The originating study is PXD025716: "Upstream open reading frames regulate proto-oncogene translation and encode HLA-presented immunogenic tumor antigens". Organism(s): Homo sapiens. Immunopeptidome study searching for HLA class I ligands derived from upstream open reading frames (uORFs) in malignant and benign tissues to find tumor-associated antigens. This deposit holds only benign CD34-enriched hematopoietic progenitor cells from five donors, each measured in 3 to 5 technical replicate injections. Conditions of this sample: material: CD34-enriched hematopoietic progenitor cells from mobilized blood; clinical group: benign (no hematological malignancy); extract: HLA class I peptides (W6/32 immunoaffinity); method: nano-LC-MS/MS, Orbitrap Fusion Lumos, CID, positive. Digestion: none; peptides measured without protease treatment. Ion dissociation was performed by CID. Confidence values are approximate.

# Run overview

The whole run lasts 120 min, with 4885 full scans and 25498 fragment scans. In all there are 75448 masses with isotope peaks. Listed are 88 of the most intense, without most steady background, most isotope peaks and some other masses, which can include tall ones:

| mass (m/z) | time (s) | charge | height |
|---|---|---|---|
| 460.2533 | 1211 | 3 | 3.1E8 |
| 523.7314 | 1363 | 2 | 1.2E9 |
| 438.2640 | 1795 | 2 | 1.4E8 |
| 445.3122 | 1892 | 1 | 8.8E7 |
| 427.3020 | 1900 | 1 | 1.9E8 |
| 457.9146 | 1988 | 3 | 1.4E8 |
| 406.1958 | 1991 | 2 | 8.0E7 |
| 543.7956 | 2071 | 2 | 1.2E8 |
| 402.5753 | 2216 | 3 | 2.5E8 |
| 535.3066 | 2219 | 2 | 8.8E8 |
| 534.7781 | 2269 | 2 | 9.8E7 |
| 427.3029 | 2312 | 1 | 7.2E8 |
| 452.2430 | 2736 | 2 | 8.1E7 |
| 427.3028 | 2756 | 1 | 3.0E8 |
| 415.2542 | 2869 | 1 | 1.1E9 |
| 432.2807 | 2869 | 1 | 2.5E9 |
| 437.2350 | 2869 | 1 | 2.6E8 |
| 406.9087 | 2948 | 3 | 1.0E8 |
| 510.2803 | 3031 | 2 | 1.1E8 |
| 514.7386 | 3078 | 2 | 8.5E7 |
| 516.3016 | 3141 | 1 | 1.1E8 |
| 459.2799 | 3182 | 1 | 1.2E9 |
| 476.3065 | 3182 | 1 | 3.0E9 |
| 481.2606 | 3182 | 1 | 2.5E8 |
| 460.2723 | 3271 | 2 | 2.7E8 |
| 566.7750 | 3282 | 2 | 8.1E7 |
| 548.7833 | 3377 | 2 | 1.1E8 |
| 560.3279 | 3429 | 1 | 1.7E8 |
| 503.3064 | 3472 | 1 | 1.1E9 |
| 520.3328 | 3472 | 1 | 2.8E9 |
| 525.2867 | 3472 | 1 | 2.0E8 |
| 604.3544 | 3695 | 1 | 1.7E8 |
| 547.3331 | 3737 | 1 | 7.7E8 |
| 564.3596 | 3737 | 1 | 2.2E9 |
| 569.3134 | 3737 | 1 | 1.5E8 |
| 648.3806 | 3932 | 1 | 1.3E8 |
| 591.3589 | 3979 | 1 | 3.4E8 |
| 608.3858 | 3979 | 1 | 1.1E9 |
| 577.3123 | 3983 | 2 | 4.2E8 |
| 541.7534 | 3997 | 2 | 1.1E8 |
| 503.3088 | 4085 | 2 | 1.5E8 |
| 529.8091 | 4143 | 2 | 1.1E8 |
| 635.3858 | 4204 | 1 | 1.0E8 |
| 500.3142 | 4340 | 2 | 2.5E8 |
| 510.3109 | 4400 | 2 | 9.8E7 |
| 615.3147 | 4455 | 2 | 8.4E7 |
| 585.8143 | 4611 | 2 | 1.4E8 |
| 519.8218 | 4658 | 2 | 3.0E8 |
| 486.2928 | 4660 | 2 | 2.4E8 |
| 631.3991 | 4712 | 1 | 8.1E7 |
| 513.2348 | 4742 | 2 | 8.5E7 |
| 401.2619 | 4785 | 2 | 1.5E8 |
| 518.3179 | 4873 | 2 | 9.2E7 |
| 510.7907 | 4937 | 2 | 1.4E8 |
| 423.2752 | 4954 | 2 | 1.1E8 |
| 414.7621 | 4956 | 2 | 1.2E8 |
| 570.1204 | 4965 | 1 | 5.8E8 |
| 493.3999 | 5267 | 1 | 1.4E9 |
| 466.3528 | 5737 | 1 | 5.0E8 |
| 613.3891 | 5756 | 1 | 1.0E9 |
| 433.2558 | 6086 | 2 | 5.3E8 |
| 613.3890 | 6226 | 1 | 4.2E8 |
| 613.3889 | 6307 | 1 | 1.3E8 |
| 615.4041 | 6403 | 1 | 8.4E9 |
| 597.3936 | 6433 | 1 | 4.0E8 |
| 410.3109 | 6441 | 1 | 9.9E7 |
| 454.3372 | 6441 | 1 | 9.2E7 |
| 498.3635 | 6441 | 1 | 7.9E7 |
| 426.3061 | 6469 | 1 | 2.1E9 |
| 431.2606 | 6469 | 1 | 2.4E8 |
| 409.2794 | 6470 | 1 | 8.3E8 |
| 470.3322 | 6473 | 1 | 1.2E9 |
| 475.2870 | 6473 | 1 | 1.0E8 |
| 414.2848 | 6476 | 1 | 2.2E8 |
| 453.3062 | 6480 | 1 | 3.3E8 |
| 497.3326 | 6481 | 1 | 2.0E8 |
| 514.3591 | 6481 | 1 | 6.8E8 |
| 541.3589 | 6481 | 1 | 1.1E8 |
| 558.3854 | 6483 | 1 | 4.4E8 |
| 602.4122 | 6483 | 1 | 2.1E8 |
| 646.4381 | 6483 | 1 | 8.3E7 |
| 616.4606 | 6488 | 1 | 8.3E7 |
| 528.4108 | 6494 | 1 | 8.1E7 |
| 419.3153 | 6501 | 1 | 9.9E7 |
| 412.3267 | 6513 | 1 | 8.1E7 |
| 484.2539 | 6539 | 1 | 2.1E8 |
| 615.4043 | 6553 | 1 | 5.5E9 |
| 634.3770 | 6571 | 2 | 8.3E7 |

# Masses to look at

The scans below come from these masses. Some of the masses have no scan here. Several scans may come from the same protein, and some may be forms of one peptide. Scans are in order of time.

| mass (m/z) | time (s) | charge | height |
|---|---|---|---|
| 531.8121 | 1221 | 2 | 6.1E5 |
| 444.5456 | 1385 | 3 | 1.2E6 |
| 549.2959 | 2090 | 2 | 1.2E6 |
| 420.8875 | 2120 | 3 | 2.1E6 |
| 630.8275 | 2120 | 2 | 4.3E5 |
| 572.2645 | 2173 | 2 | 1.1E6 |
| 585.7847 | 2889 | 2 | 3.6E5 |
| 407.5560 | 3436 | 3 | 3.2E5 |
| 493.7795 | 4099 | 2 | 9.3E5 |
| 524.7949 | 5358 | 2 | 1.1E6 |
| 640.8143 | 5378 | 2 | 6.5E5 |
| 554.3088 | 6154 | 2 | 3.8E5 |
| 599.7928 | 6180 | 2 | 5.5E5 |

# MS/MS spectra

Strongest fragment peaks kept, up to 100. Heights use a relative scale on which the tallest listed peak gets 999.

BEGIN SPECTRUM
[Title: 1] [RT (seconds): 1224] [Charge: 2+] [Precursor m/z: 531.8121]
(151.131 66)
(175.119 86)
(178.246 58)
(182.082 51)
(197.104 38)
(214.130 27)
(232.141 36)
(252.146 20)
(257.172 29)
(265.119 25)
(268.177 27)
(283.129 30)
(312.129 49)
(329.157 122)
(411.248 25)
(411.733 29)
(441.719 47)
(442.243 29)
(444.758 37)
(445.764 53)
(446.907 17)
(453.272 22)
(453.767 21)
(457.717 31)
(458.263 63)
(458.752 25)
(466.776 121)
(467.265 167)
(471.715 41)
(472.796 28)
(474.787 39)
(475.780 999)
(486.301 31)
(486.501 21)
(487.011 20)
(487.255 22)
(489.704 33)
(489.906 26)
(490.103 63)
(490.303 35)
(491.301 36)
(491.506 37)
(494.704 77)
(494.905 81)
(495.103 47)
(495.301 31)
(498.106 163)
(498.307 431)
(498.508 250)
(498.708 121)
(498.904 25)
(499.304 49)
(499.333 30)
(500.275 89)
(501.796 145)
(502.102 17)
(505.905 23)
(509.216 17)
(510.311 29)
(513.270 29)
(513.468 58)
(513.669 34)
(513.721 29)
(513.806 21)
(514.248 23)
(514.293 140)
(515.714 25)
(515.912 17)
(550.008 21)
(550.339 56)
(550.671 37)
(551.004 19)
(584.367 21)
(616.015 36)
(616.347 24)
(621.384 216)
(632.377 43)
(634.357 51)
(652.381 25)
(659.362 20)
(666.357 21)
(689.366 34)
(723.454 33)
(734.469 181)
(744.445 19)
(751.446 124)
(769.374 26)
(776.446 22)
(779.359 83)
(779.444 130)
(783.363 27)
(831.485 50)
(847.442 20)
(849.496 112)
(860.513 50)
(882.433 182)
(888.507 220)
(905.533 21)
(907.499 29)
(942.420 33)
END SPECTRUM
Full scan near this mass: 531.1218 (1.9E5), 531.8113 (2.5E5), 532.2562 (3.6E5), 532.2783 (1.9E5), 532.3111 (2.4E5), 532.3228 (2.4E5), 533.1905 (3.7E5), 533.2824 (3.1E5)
Annotation:
- 175.119: y1+
- 197.104: b2-NH3+
- 214.130: b2+
- 312.129: b3-NH3+
- 329.157: b3+
- 411.248: y3+
- 442.243: b4+
- 444.758: b8++
- 621.384: y5+
- 652.381: b6+
- 723.454: a7+
- 734.469: y6+
- 751.446: b7+
- 831.485: y7-H2O+
- 849.496: y7+
- 860.513: a8+
- 888.507: b8+
Top hit: GRDIPIVHR (prob. 99%)

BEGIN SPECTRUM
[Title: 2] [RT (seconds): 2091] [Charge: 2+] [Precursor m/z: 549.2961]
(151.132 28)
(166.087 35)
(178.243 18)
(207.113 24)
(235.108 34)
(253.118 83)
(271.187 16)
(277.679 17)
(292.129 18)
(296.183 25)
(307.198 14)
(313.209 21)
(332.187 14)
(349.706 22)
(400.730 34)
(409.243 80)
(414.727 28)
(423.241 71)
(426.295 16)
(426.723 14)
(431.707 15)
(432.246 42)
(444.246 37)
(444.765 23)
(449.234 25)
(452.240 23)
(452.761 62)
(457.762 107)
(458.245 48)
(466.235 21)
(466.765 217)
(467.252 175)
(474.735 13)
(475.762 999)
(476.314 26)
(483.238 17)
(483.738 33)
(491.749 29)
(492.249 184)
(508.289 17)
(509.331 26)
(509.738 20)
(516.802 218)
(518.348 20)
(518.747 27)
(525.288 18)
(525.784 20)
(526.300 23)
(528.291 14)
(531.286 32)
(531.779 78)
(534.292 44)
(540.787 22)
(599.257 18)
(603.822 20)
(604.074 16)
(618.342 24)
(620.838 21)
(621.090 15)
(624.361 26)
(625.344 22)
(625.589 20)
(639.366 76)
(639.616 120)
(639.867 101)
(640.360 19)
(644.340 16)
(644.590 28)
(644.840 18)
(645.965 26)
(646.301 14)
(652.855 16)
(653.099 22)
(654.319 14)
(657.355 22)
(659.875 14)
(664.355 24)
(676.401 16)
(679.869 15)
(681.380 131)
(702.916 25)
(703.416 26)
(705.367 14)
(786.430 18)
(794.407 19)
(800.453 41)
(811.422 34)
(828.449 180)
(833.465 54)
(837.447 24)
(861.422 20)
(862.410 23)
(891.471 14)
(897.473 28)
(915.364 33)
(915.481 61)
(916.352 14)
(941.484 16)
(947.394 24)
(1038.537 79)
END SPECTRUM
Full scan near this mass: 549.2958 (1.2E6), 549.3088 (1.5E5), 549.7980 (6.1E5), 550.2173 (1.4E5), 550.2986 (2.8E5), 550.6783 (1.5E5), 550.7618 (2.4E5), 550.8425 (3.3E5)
Annotation:
- 166.087: y1+
- 235.108: y2-H2O+
- 253.118: y2+
- 277.679: b4++
- 292.129: SGF internal
- 296.183: b2-NH3+
- 313.209: b2+
- 349.706: b6++
- 414.727: b7-NH3++
- 423.241: b7++
- 426.295: b3+
- 458.245: b8-NH3++
- 540.787: p-NH3++
- 624.361: b5-NH3+
- 681.380: b6-NH3+
- 828.449: b7-NH3+
- 915.481: b8-NH3+
- 941.484: y8+
Top hit: RRIQSGFSF (prob. 99%)

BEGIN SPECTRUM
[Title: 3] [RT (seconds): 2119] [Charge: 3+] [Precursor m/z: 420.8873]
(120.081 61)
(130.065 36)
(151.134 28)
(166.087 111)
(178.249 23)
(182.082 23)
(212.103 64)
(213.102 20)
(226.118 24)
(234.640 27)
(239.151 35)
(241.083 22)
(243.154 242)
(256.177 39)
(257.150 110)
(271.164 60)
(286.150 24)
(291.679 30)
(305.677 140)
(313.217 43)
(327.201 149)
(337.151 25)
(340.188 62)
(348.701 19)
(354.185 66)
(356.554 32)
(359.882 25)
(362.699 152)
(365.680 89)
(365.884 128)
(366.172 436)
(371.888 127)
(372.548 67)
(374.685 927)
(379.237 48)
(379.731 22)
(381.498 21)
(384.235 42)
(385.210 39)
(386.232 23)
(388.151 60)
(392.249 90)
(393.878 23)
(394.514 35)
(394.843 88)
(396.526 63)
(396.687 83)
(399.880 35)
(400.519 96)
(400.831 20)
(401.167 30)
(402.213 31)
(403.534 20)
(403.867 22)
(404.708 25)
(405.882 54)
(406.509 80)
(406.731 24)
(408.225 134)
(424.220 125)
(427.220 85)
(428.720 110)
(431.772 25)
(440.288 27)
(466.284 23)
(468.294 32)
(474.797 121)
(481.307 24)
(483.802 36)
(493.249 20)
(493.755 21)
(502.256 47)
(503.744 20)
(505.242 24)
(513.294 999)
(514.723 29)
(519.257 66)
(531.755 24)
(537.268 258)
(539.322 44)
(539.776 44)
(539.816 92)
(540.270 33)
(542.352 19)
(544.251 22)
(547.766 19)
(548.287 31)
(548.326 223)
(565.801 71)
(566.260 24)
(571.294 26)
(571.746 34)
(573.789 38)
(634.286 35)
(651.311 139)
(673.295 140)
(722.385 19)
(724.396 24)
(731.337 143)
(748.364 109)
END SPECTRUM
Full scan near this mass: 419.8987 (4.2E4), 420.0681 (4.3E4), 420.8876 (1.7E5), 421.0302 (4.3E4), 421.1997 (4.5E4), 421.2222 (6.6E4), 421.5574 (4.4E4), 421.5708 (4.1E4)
Annotation:
- 120.081: b2-NH3++
- 166.087: y1+
- 212.103: PN internal
- 239.151: b2-NH3+
- 256.177: b2+
- 257.150: b4++
- 305.677: b5++
- 354.185: b6-NH3++
- 362.699: b6++
- 365.680: y6-H2O++
- 366.172: y6-NH3++
- 374.685: y6++
- 408.225: y3+
- 427.220: b7++
- 513.294: b4+
- 519.257: y4-H2O+
- 537.268: y4+
- 539.776: b9-NH3++
- 548.287: b9++
- 634.286: y5-NH3+
- 651.311: y5+
- 724.396: b6+
- 731.337: y6-NH3+
- 748.364: y6+
Top hit: VRWAPNENKF (prob. 99%)

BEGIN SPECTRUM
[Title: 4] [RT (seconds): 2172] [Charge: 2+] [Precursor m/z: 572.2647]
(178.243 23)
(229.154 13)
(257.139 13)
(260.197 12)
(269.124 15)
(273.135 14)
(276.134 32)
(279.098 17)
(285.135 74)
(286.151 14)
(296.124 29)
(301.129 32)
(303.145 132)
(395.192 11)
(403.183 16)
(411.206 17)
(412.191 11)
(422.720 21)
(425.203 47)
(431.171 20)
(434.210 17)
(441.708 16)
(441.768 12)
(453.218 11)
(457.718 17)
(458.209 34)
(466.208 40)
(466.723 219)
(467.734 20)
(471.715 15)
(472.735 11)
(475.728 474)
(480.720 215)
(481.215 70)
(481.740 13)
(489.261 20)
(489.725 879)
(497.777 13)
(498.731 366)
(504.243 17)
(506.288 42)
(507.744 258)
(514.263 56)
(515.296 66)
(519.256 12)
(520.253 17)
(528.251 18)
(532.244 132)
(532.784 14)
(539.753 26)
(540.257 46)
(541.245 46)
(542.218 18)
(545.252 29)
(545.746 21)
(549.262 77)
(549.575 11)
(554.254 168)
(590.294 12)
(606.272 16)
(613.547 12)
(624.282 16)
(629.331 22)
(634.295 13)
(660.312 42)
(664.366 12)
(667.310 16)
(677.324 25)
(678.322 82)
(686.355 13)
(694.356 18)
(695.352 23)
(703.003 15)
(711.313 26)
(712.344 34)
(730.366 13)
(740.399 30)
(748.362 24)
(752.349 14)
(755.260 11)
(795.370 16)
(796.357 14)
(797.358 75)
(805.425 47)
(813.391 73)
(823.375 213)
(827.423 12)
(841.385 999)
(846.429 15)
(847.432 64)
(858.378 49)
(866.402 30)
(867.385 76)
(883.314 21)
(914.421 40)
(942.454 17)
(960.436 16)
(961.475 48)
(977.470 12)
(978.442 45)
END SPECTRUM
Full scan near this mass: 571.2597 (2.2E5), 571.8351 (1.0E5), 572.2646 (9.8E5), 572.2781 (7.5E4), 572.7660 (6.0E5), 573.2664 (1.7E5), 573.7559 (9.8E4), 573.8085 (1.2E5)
Annotation:
- 269.124: b2-NH3+
- 273.135: YH-CO internal
- 285.135: y2-H2O+
- 286.151: b2+
- 301.129: YH internal
- 303.145: y2+
- 412.191: b7-H2O++
- 466.208: y3+
- 480.720: b8-H2O++
- 481.215: b8-NH3++
- 489.725: b8++
- 507.744: y8++
- 520.253: b4+
- 606.272: y5-H2O+
- 624.282: y5+
- 660.312: b6-H2O+
- 678.322: b6+
- 711.313: y6+
- 813.391: a7+
- 823.375: b7-H2O+
- 841.385: b7+
- 858.378: y7+
- 960.436: b8-H2O+
- 978.442: b8+
Top hit: ERFSGTYHF (prob. 99%)
Probable co-eluting peptide: REIDYKTAF (2+), giving b4+ 514.263, y5+ 629.331, b5+ 677.324, b6+ 805.425

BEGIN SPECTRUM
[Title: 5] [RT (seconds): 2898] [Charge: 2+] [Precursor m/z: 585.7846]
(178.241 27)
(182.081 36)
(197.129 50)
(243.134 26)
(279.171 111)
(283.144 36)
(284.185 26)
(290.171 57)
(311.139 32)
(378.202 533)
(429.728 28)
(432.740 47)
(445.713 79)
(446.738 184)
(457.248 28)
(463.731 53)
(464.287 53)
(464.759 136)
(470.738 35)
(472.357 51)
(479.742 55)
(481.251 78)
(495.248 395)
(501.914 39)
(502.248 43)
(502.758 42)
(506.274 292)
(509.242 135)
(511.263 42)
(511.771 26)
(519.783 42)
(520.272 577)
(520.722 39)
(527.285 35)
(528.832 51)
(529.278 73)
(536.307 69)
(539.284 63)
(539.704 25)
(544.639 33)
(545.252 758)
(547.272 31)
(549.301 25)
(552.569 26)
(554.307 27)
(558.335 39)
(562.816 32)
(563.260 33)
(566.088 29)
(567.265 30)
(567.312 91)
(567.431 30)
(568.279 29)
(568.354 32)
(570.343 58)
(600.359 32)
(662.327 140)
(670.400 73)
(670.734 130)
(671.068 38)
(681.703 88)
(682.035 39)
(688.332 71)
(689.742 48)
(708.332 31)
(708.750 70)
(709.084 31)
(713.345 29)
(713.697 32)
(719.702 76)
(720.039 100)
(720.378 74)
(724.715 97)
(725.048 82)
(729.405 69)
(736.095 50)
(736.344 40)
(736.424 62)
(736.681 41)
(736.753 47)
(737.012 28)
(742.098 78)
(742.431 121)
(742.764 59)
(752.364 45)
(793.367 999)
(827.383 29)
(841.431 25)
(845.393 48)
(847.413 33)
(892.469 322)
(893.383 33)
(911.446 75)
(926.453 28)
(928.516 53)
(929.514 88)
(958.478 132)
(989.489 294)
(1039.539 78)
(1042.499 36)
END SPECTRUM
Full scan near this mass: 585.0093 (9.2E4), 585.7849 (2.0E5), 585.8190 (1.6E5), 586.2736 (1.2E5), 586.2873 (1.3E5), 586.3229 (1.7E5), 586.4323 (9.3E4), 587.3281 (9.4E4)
Annotation:
- 182.081: y1+
- 378.202: y3+
- 445.713: b8++
- 495.248: b9++
- 509.242: y4+
- 545.252: b5-H2O+
- 563.260: b5+
- 662.327: b6+
- 793.367: b7+
- 989.489: b9+
Top hit: GRYGEVMPVY (prob. 99%)

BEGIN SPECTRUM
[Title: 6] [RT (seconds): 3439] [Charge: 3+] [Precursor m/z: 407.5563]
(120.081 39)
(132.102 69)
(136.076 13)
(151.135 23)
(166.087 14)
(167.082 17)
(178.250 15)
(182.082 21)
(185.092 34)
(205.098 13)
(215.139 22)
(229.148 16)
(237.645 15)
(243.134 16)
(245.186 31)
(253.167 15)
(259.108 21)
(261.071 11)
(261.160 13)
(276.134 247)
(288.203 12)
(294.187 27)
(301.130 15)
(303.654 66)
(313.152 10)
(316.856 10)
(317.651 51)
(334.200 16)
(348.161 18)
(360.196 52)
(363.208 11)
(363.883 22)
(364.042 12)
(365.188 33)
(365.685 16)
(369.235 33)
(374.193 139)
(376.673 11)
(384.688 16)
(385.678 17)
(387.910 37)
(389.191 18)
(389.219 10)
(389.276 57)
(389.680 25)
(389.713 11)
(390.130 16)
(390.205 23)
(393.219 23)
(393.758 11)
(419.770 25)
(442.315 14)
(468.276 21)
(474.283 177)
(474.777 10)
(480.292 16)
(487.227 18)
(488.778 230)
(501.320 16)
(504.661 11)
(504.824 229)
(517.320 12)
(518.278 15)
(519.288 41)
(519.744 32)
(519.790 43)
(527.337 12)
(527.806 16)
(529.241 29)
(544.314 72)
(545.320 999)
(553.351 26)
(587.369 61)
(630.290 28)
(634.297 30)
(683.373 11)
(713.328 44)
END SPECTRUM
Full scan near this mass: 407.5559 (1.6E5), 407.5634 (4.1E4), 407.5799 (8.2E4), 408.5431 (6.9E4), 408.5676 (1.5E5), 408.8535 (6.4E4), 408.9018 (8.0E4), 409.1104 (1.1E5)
Annotation:
- 120.081: Imm-F
- 132.102: y1+
- 237.645: y3++
- 288.203: y2+
- 294.187: y4++
- 317.651: b5++
- 365.188: b6-H2O++
- 374.193: b6++
- 474.283: y3+
- 487.227: b4+
- 587.369: y4+
- 634.297: b5+
Top hit: SRQDFLWRL (prob. 99%)

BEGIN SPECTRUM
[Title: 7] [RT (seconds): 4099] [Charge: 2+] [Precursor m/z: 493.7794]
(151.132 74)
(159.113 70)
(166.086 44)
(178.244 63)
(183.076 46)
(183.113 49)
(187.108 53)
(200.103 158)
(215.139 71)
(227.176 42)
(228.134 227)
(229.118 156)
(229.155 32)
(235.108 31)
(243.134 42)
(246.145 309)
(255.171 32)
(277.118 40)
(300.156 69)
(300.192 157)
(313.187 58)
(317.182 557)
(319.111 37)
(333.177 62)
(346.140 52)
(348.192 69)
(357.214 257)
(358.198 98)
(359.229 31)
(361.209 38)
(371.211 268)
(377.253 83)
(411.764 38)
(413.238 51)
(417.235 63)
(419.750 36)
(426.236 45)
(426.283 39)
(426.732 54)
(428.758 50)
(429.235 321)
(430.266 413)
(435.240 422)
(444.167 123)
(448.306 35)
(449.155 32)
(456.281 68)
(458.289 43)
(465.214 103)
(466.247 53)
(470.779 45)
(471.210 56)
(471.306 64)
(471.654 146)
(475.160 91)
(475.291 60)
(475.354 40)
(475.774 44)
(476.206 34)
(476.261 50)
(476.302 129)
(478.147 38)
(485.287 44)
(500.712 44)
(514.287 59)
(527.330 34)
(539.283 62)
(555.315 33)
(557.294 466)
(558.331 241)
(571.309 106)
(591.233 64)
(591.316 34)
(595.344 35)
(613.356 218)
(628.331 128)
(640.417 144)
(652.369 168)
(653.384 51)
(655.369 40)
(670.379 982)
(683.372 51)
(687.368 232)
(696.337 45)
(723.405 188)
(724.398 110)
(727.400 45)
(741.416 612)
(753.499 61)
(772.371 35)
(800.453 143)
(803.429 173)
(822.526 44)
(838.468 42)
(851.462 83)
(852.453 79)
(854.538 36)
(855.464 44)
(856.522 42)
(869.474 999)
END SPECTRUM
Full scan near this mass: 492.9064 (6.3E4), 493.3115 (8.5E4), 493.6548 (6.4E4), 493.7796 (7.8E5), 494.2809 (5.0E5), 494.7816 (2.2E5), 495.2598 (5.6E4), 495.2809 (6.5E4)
Annotation:
- 159.113: a2+
- 187.108: b2+
- 200.103: AQ internal
- 215.139: IE-CO internal
- 228.134: y2-H2O+
- 229.118: y2-NH3+
- 243.134: IE internal
- 246.145: y2+
- 300.156: y3-NH3+
- 300.192: b3+
- 313.187: QLA internal
- 317.182: y3+
- 413.238: y4-NH3+
- 429.235: b4+
- 430.266: y4+
- 539.283: b5-H2O+
- 557.294: b5+
- 558.331: y5+
- 652.369: b6-H2O+
- 670.379: b6+
- 687.368: y6+
- 723.405: b7-H2O+
- 741.416: b7+
- 800.453: y7+
- 851.462: b8-H2O+
- 852.453: b8-NH3+
- 869.474: b8+
Top hit: SVIEQLAQV (prob. 99%)

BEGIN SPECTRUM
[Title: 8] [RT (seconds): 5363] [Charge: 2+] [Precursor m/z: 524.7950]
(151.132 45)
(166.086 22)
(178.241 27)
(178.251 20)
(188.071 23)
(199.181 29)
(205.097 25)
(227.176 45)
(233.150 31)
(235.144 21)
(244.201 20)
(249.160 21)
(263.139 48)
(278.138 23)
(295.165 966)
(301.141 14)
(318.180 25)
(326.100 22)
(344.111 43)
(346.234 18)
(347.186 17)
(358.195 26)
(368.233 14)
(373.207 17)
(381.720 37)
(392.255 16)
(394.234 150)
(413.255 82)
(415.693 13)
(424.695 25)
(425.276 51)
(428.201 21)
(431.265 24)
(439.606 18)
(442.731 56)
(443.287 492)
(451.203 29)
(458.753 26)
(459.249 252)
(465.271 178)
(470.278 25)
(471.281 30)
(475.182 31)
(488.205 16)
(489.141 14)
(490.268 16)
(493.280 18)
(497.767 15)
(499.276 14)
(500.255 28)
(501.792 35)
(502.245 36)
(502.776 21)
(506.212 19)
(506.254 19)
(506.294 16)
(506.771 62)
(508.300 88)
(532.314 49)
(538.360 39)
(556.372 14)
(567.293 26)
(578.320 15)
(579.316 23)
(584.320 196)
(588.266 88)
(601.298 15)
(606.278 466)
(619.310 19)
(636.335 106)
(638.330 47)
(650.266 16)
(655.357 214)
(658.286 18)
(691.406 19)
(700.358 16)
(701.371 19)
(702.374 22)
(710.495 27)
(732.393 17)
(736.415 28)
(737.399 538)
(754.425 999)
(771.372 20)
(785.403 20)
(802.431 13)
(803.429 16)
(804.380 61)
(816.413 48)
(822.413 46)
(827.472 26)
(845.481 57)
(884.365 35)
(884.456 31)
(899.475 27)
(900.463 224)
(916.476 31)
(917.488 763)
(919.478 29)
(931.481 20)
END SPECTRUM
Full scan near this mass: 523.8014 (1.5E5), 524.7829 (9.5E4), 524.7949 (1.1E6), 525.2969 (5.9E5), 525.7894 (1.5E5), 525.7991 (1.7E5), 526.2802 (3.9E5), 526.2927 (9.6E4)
Annotation:
- 199.181: a2+
- 227.176: b2+
- 235.144: VY-CO internal
- 263.139: VY internal
- 295.165: y2+
- 394.234: y3+
- 413.255: b3+
- 465.271: y4+
- 470.278: b4+
- 567.293: b5-NH3+
- 579.316: y5+
- 584.320: b5+
- 619.310: y6-NH3+
- 636.335: y6+
- 638.330: b6-NH3+
- 655.357: b6+
- 736.415: b7-H2O+
- 737.399: b7-NH3+
- 754.425: b7+
- 822.413: y7+
- 899.475: b8-H2O+
- 900.463: b8-NH3+
- 917.488: b8+
Top hit: LLWGNAVYL (prob. 99%)

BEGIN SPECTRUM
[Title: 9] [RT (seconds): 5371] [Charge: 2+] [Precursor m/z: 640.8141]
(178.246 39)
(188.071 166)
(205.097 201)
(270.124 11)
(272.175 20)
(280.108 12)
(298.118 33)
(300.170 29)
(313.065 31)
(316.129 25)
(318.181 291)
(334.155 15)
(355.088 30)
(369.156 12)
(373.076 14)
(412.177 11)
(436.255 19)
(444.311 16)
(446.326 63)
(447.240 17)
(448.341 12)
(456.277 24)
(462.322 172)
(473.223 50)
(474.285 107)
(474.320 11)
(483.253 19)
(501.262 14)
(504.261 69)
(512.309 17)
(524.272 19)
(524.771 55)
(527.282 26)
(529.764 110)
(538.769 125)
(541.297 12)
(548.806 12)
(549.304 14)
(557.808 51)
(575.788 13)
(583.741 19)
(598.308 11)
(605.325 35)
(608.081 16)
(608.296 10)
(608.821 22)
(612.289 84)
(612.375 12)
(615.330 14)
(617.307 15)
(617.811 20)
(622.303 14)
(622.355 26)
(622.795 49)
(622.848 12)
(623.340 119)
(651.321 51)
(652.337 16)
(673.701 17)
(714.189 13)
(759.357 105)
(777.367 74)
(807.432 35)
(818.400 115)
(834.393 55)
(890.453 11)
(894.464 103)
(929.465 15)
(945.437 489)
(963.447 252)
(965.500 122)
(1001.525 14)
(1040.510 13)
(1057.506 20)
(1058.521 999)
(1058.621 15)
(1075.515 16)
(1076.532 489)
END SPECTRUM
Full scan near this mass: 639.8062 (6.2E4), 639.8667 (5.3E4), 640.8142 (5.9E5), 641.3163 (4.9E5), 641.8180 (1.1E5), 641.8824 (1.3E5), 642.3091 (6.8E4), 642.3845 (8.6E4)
Annotation:
- 205.097: y1+
- 298.118: b2-H2O+
- 300.170: y2-H2O+
- 316.129: b2+
- 318.181: y2+
- 334.155: FW internal
- 369.156: b3-H2O+
- 447.240: FWL internal
- 473.223: b7-H2O++
- 483.253: y7++
- 504.261: y3+
- 529.764: b8-H2O++
- 538.769: b8++
- 612.289: b5-H2O+
- 759.357: b6-H2O+
- 777.367: b6+
- 807.432: y5+
- 894.464: y6+
- 945.437: b7-H2O+
- 963.447: b7+
- 965.500: y7+
- 1058.521: b8-H2O+
- 1076.532: b8+
Top hit: EWASRFWLW (prob. 99%)

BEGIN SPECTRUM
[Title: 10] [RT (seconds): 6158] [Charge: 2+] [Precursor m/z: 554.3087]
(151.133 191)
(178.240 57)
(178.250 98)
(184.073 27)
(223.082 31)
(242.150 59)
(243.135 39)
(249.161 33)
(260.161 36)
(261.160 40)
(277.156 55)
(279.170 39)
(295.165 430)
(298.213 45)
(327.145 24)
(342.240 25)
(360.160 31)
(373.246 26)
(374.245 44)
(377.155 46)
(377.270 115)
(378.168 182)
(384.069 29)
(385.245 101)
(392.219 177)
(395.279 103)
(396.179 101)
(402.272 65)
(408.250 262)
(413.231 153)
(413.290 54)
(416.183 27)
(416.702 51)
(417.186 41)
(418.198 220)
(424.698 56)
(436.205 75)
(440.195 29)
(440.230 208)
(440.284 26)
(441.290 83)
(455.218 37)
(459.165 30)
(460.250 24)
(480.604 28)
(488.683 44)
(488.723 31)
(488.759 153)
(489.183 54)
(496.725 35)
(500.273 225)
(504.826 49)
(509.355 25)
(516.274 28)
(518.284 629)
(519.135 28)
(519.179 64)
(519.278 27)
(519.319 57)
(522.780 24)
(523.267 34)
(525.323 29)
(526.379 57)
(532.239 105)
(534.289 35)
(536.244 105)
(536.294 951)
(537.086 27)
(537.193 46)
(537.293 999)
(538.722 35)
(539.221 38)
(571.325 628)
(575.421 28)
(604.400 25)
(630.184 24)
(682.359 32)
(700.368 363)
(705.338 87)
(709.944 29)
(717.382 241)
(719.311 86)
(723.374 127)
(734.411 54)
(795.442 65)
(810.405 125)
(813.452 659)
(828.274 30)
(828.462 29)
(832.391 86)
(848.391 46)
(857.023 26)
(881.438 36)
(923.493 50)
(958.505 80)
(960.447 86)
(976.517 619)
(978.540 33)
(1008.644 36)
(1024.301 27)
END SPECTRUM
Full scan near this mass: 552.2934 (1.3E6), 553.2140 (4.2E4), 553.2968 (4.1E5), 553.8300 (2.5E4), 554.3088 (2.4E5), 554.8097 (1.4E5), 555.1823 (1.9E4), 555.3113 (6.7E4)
Annotation:
- 243.135: EI internal
- 277.156: y2-H2O+
- 295.165: y2+
- 298.213: b3+
- 385.245: b4+
- 408.250: y3+
- 519.278: y4-H2O+
- 537.293: y4+
- 571.325: b5+
- 682.359: b6-H2O+
- 700.368: b6+
- 723.374: y5+
- 795.442: b7-H2O+
- 810.405: y6+
- 813.452: b7+
- 923.493: y7+
- 958.505: b8-H2O+
- 976.517: b8+
Top hit: ALLSWEIYL (prob. 99%)

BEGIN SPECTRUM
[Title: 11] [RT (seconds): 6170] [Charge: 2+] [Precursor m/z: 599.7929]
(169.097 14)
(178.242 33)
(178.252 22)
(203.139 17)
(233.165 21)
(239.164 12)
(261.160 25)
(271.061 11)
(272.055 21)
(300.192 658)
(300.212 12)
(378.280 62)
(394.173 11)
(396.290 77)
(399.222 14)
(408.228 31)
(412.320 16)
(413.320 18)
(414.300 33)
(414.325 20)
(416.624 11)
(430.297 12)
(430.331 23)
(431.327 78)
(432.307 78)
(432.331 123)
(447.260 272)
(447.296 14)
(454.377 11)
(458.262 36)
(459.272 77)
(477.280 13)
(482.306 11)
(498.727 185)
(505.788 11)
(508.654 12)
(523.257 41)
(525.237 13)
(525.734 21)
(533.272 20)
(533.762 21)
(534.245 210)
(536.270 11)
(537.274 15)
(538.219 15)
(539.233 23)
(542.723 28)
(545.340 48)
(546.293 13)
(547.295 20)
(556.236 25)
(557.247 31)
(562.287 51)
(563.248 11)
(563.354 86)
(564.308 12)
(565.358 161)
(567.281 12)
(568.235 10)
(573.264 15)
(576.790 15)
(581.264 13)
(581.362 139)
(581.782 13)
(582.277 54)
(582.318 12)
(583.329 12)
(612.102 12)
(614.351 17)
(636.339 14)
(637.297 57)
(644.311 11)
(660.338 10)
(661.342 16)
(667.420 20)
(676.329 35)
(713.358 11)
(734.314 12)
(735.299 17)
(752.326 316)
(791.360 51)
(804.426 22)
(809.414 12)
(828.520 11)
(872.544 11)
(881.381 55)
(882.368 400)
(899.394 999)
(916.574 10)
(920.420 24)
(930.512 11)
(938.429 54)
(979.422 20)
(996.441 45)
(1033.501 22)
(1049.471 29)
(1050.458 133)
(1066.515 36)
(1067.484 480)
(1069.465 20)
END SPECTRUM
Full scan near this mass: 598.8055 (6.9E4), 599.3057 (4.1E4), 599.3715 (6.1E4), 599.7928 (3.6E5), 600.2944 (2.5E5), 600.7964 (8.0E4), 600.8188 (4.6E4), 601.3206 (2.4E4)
Annotation:
- 169.097: PA internal
- 203.139: y2+
- 233.165: a2+
- 261.160: b2+
- 300.192: y3+
- 408.228: b3+
- 447.260: y4+
- 523.257: b4+
- 562.287: y5+
- 637.297: b5+
- 676.329: y6+
- 734.314: b6-H2O+
- 735.299: b6-NH3+
- 752.326: b6+
- 791.360: y7+
- 881.381: b7-H2O+
- 882.368: b7-NH3+
- 899.394: b7+
- 920.420: y8-H2O+
- 938.429: y8+
- 979.422: b8-NH3+
- 996.441: b8+
- 1033.501: y9-H2O+
- 1049.471: b9-H2O+
- 1050.458: b9-NH3+
- 1067.484: b9+
Top hit: FLFDNDFPAL (prob. 99%)
Probable co-eluting peptide: GLLDFNFEQL (2+), giving b4+ 399.222, y4+ 536.270, b5+ 546.293, b6+ 660.338

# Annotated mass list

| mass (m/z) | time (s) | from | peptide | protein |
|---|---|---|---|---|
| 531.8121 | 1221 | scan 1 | GRDIPIVHR | SEC11C |
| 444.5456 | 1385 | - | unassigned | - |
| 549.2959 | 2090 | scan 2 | RRIQSGFSF | RMDN3 |
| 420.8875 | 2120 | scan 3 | VRWAPNENKF | ARPC1B |
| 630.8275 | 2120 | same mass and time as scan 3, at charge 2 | VRWAPNENKF | ARPC1B |
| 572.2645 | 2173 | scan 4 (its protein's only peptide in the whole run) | ERFSGTYHF | STYXL1 (rests on one peptide) |
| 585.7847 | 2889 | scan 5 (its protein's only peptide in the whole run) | GRYGEVMPVY | TMED8 (rests on one peptide) |
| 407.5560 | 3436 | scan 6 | SRQDFLWRL | RMDN3 |
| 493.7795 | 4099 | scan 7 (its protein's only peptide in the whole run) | SVIEQLAQV | AOAH (rests on one peptide) |
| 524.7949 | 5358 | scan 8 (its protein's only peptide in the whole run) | LLWGNAVYL | KIF1B (rests on one peptide) |
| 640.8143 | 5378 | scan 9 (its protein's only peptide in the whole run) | EWASRFWLW | EMC1 (rests on one peptide) |
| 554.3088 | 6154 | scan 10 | ALLSWEIYL | TRPM2 |
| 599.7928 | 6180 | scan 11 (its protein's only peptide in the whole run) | FLFDNDFPAL | GALT (rests on one peptide) |

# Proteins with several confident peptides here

- Scans 2 and 6: 2 peptides of Regulator of microtubule dynamics protein 3 (RMDN3, Q96TC7). These scans cover residues 272-280 and 340-348 of its 470 residues.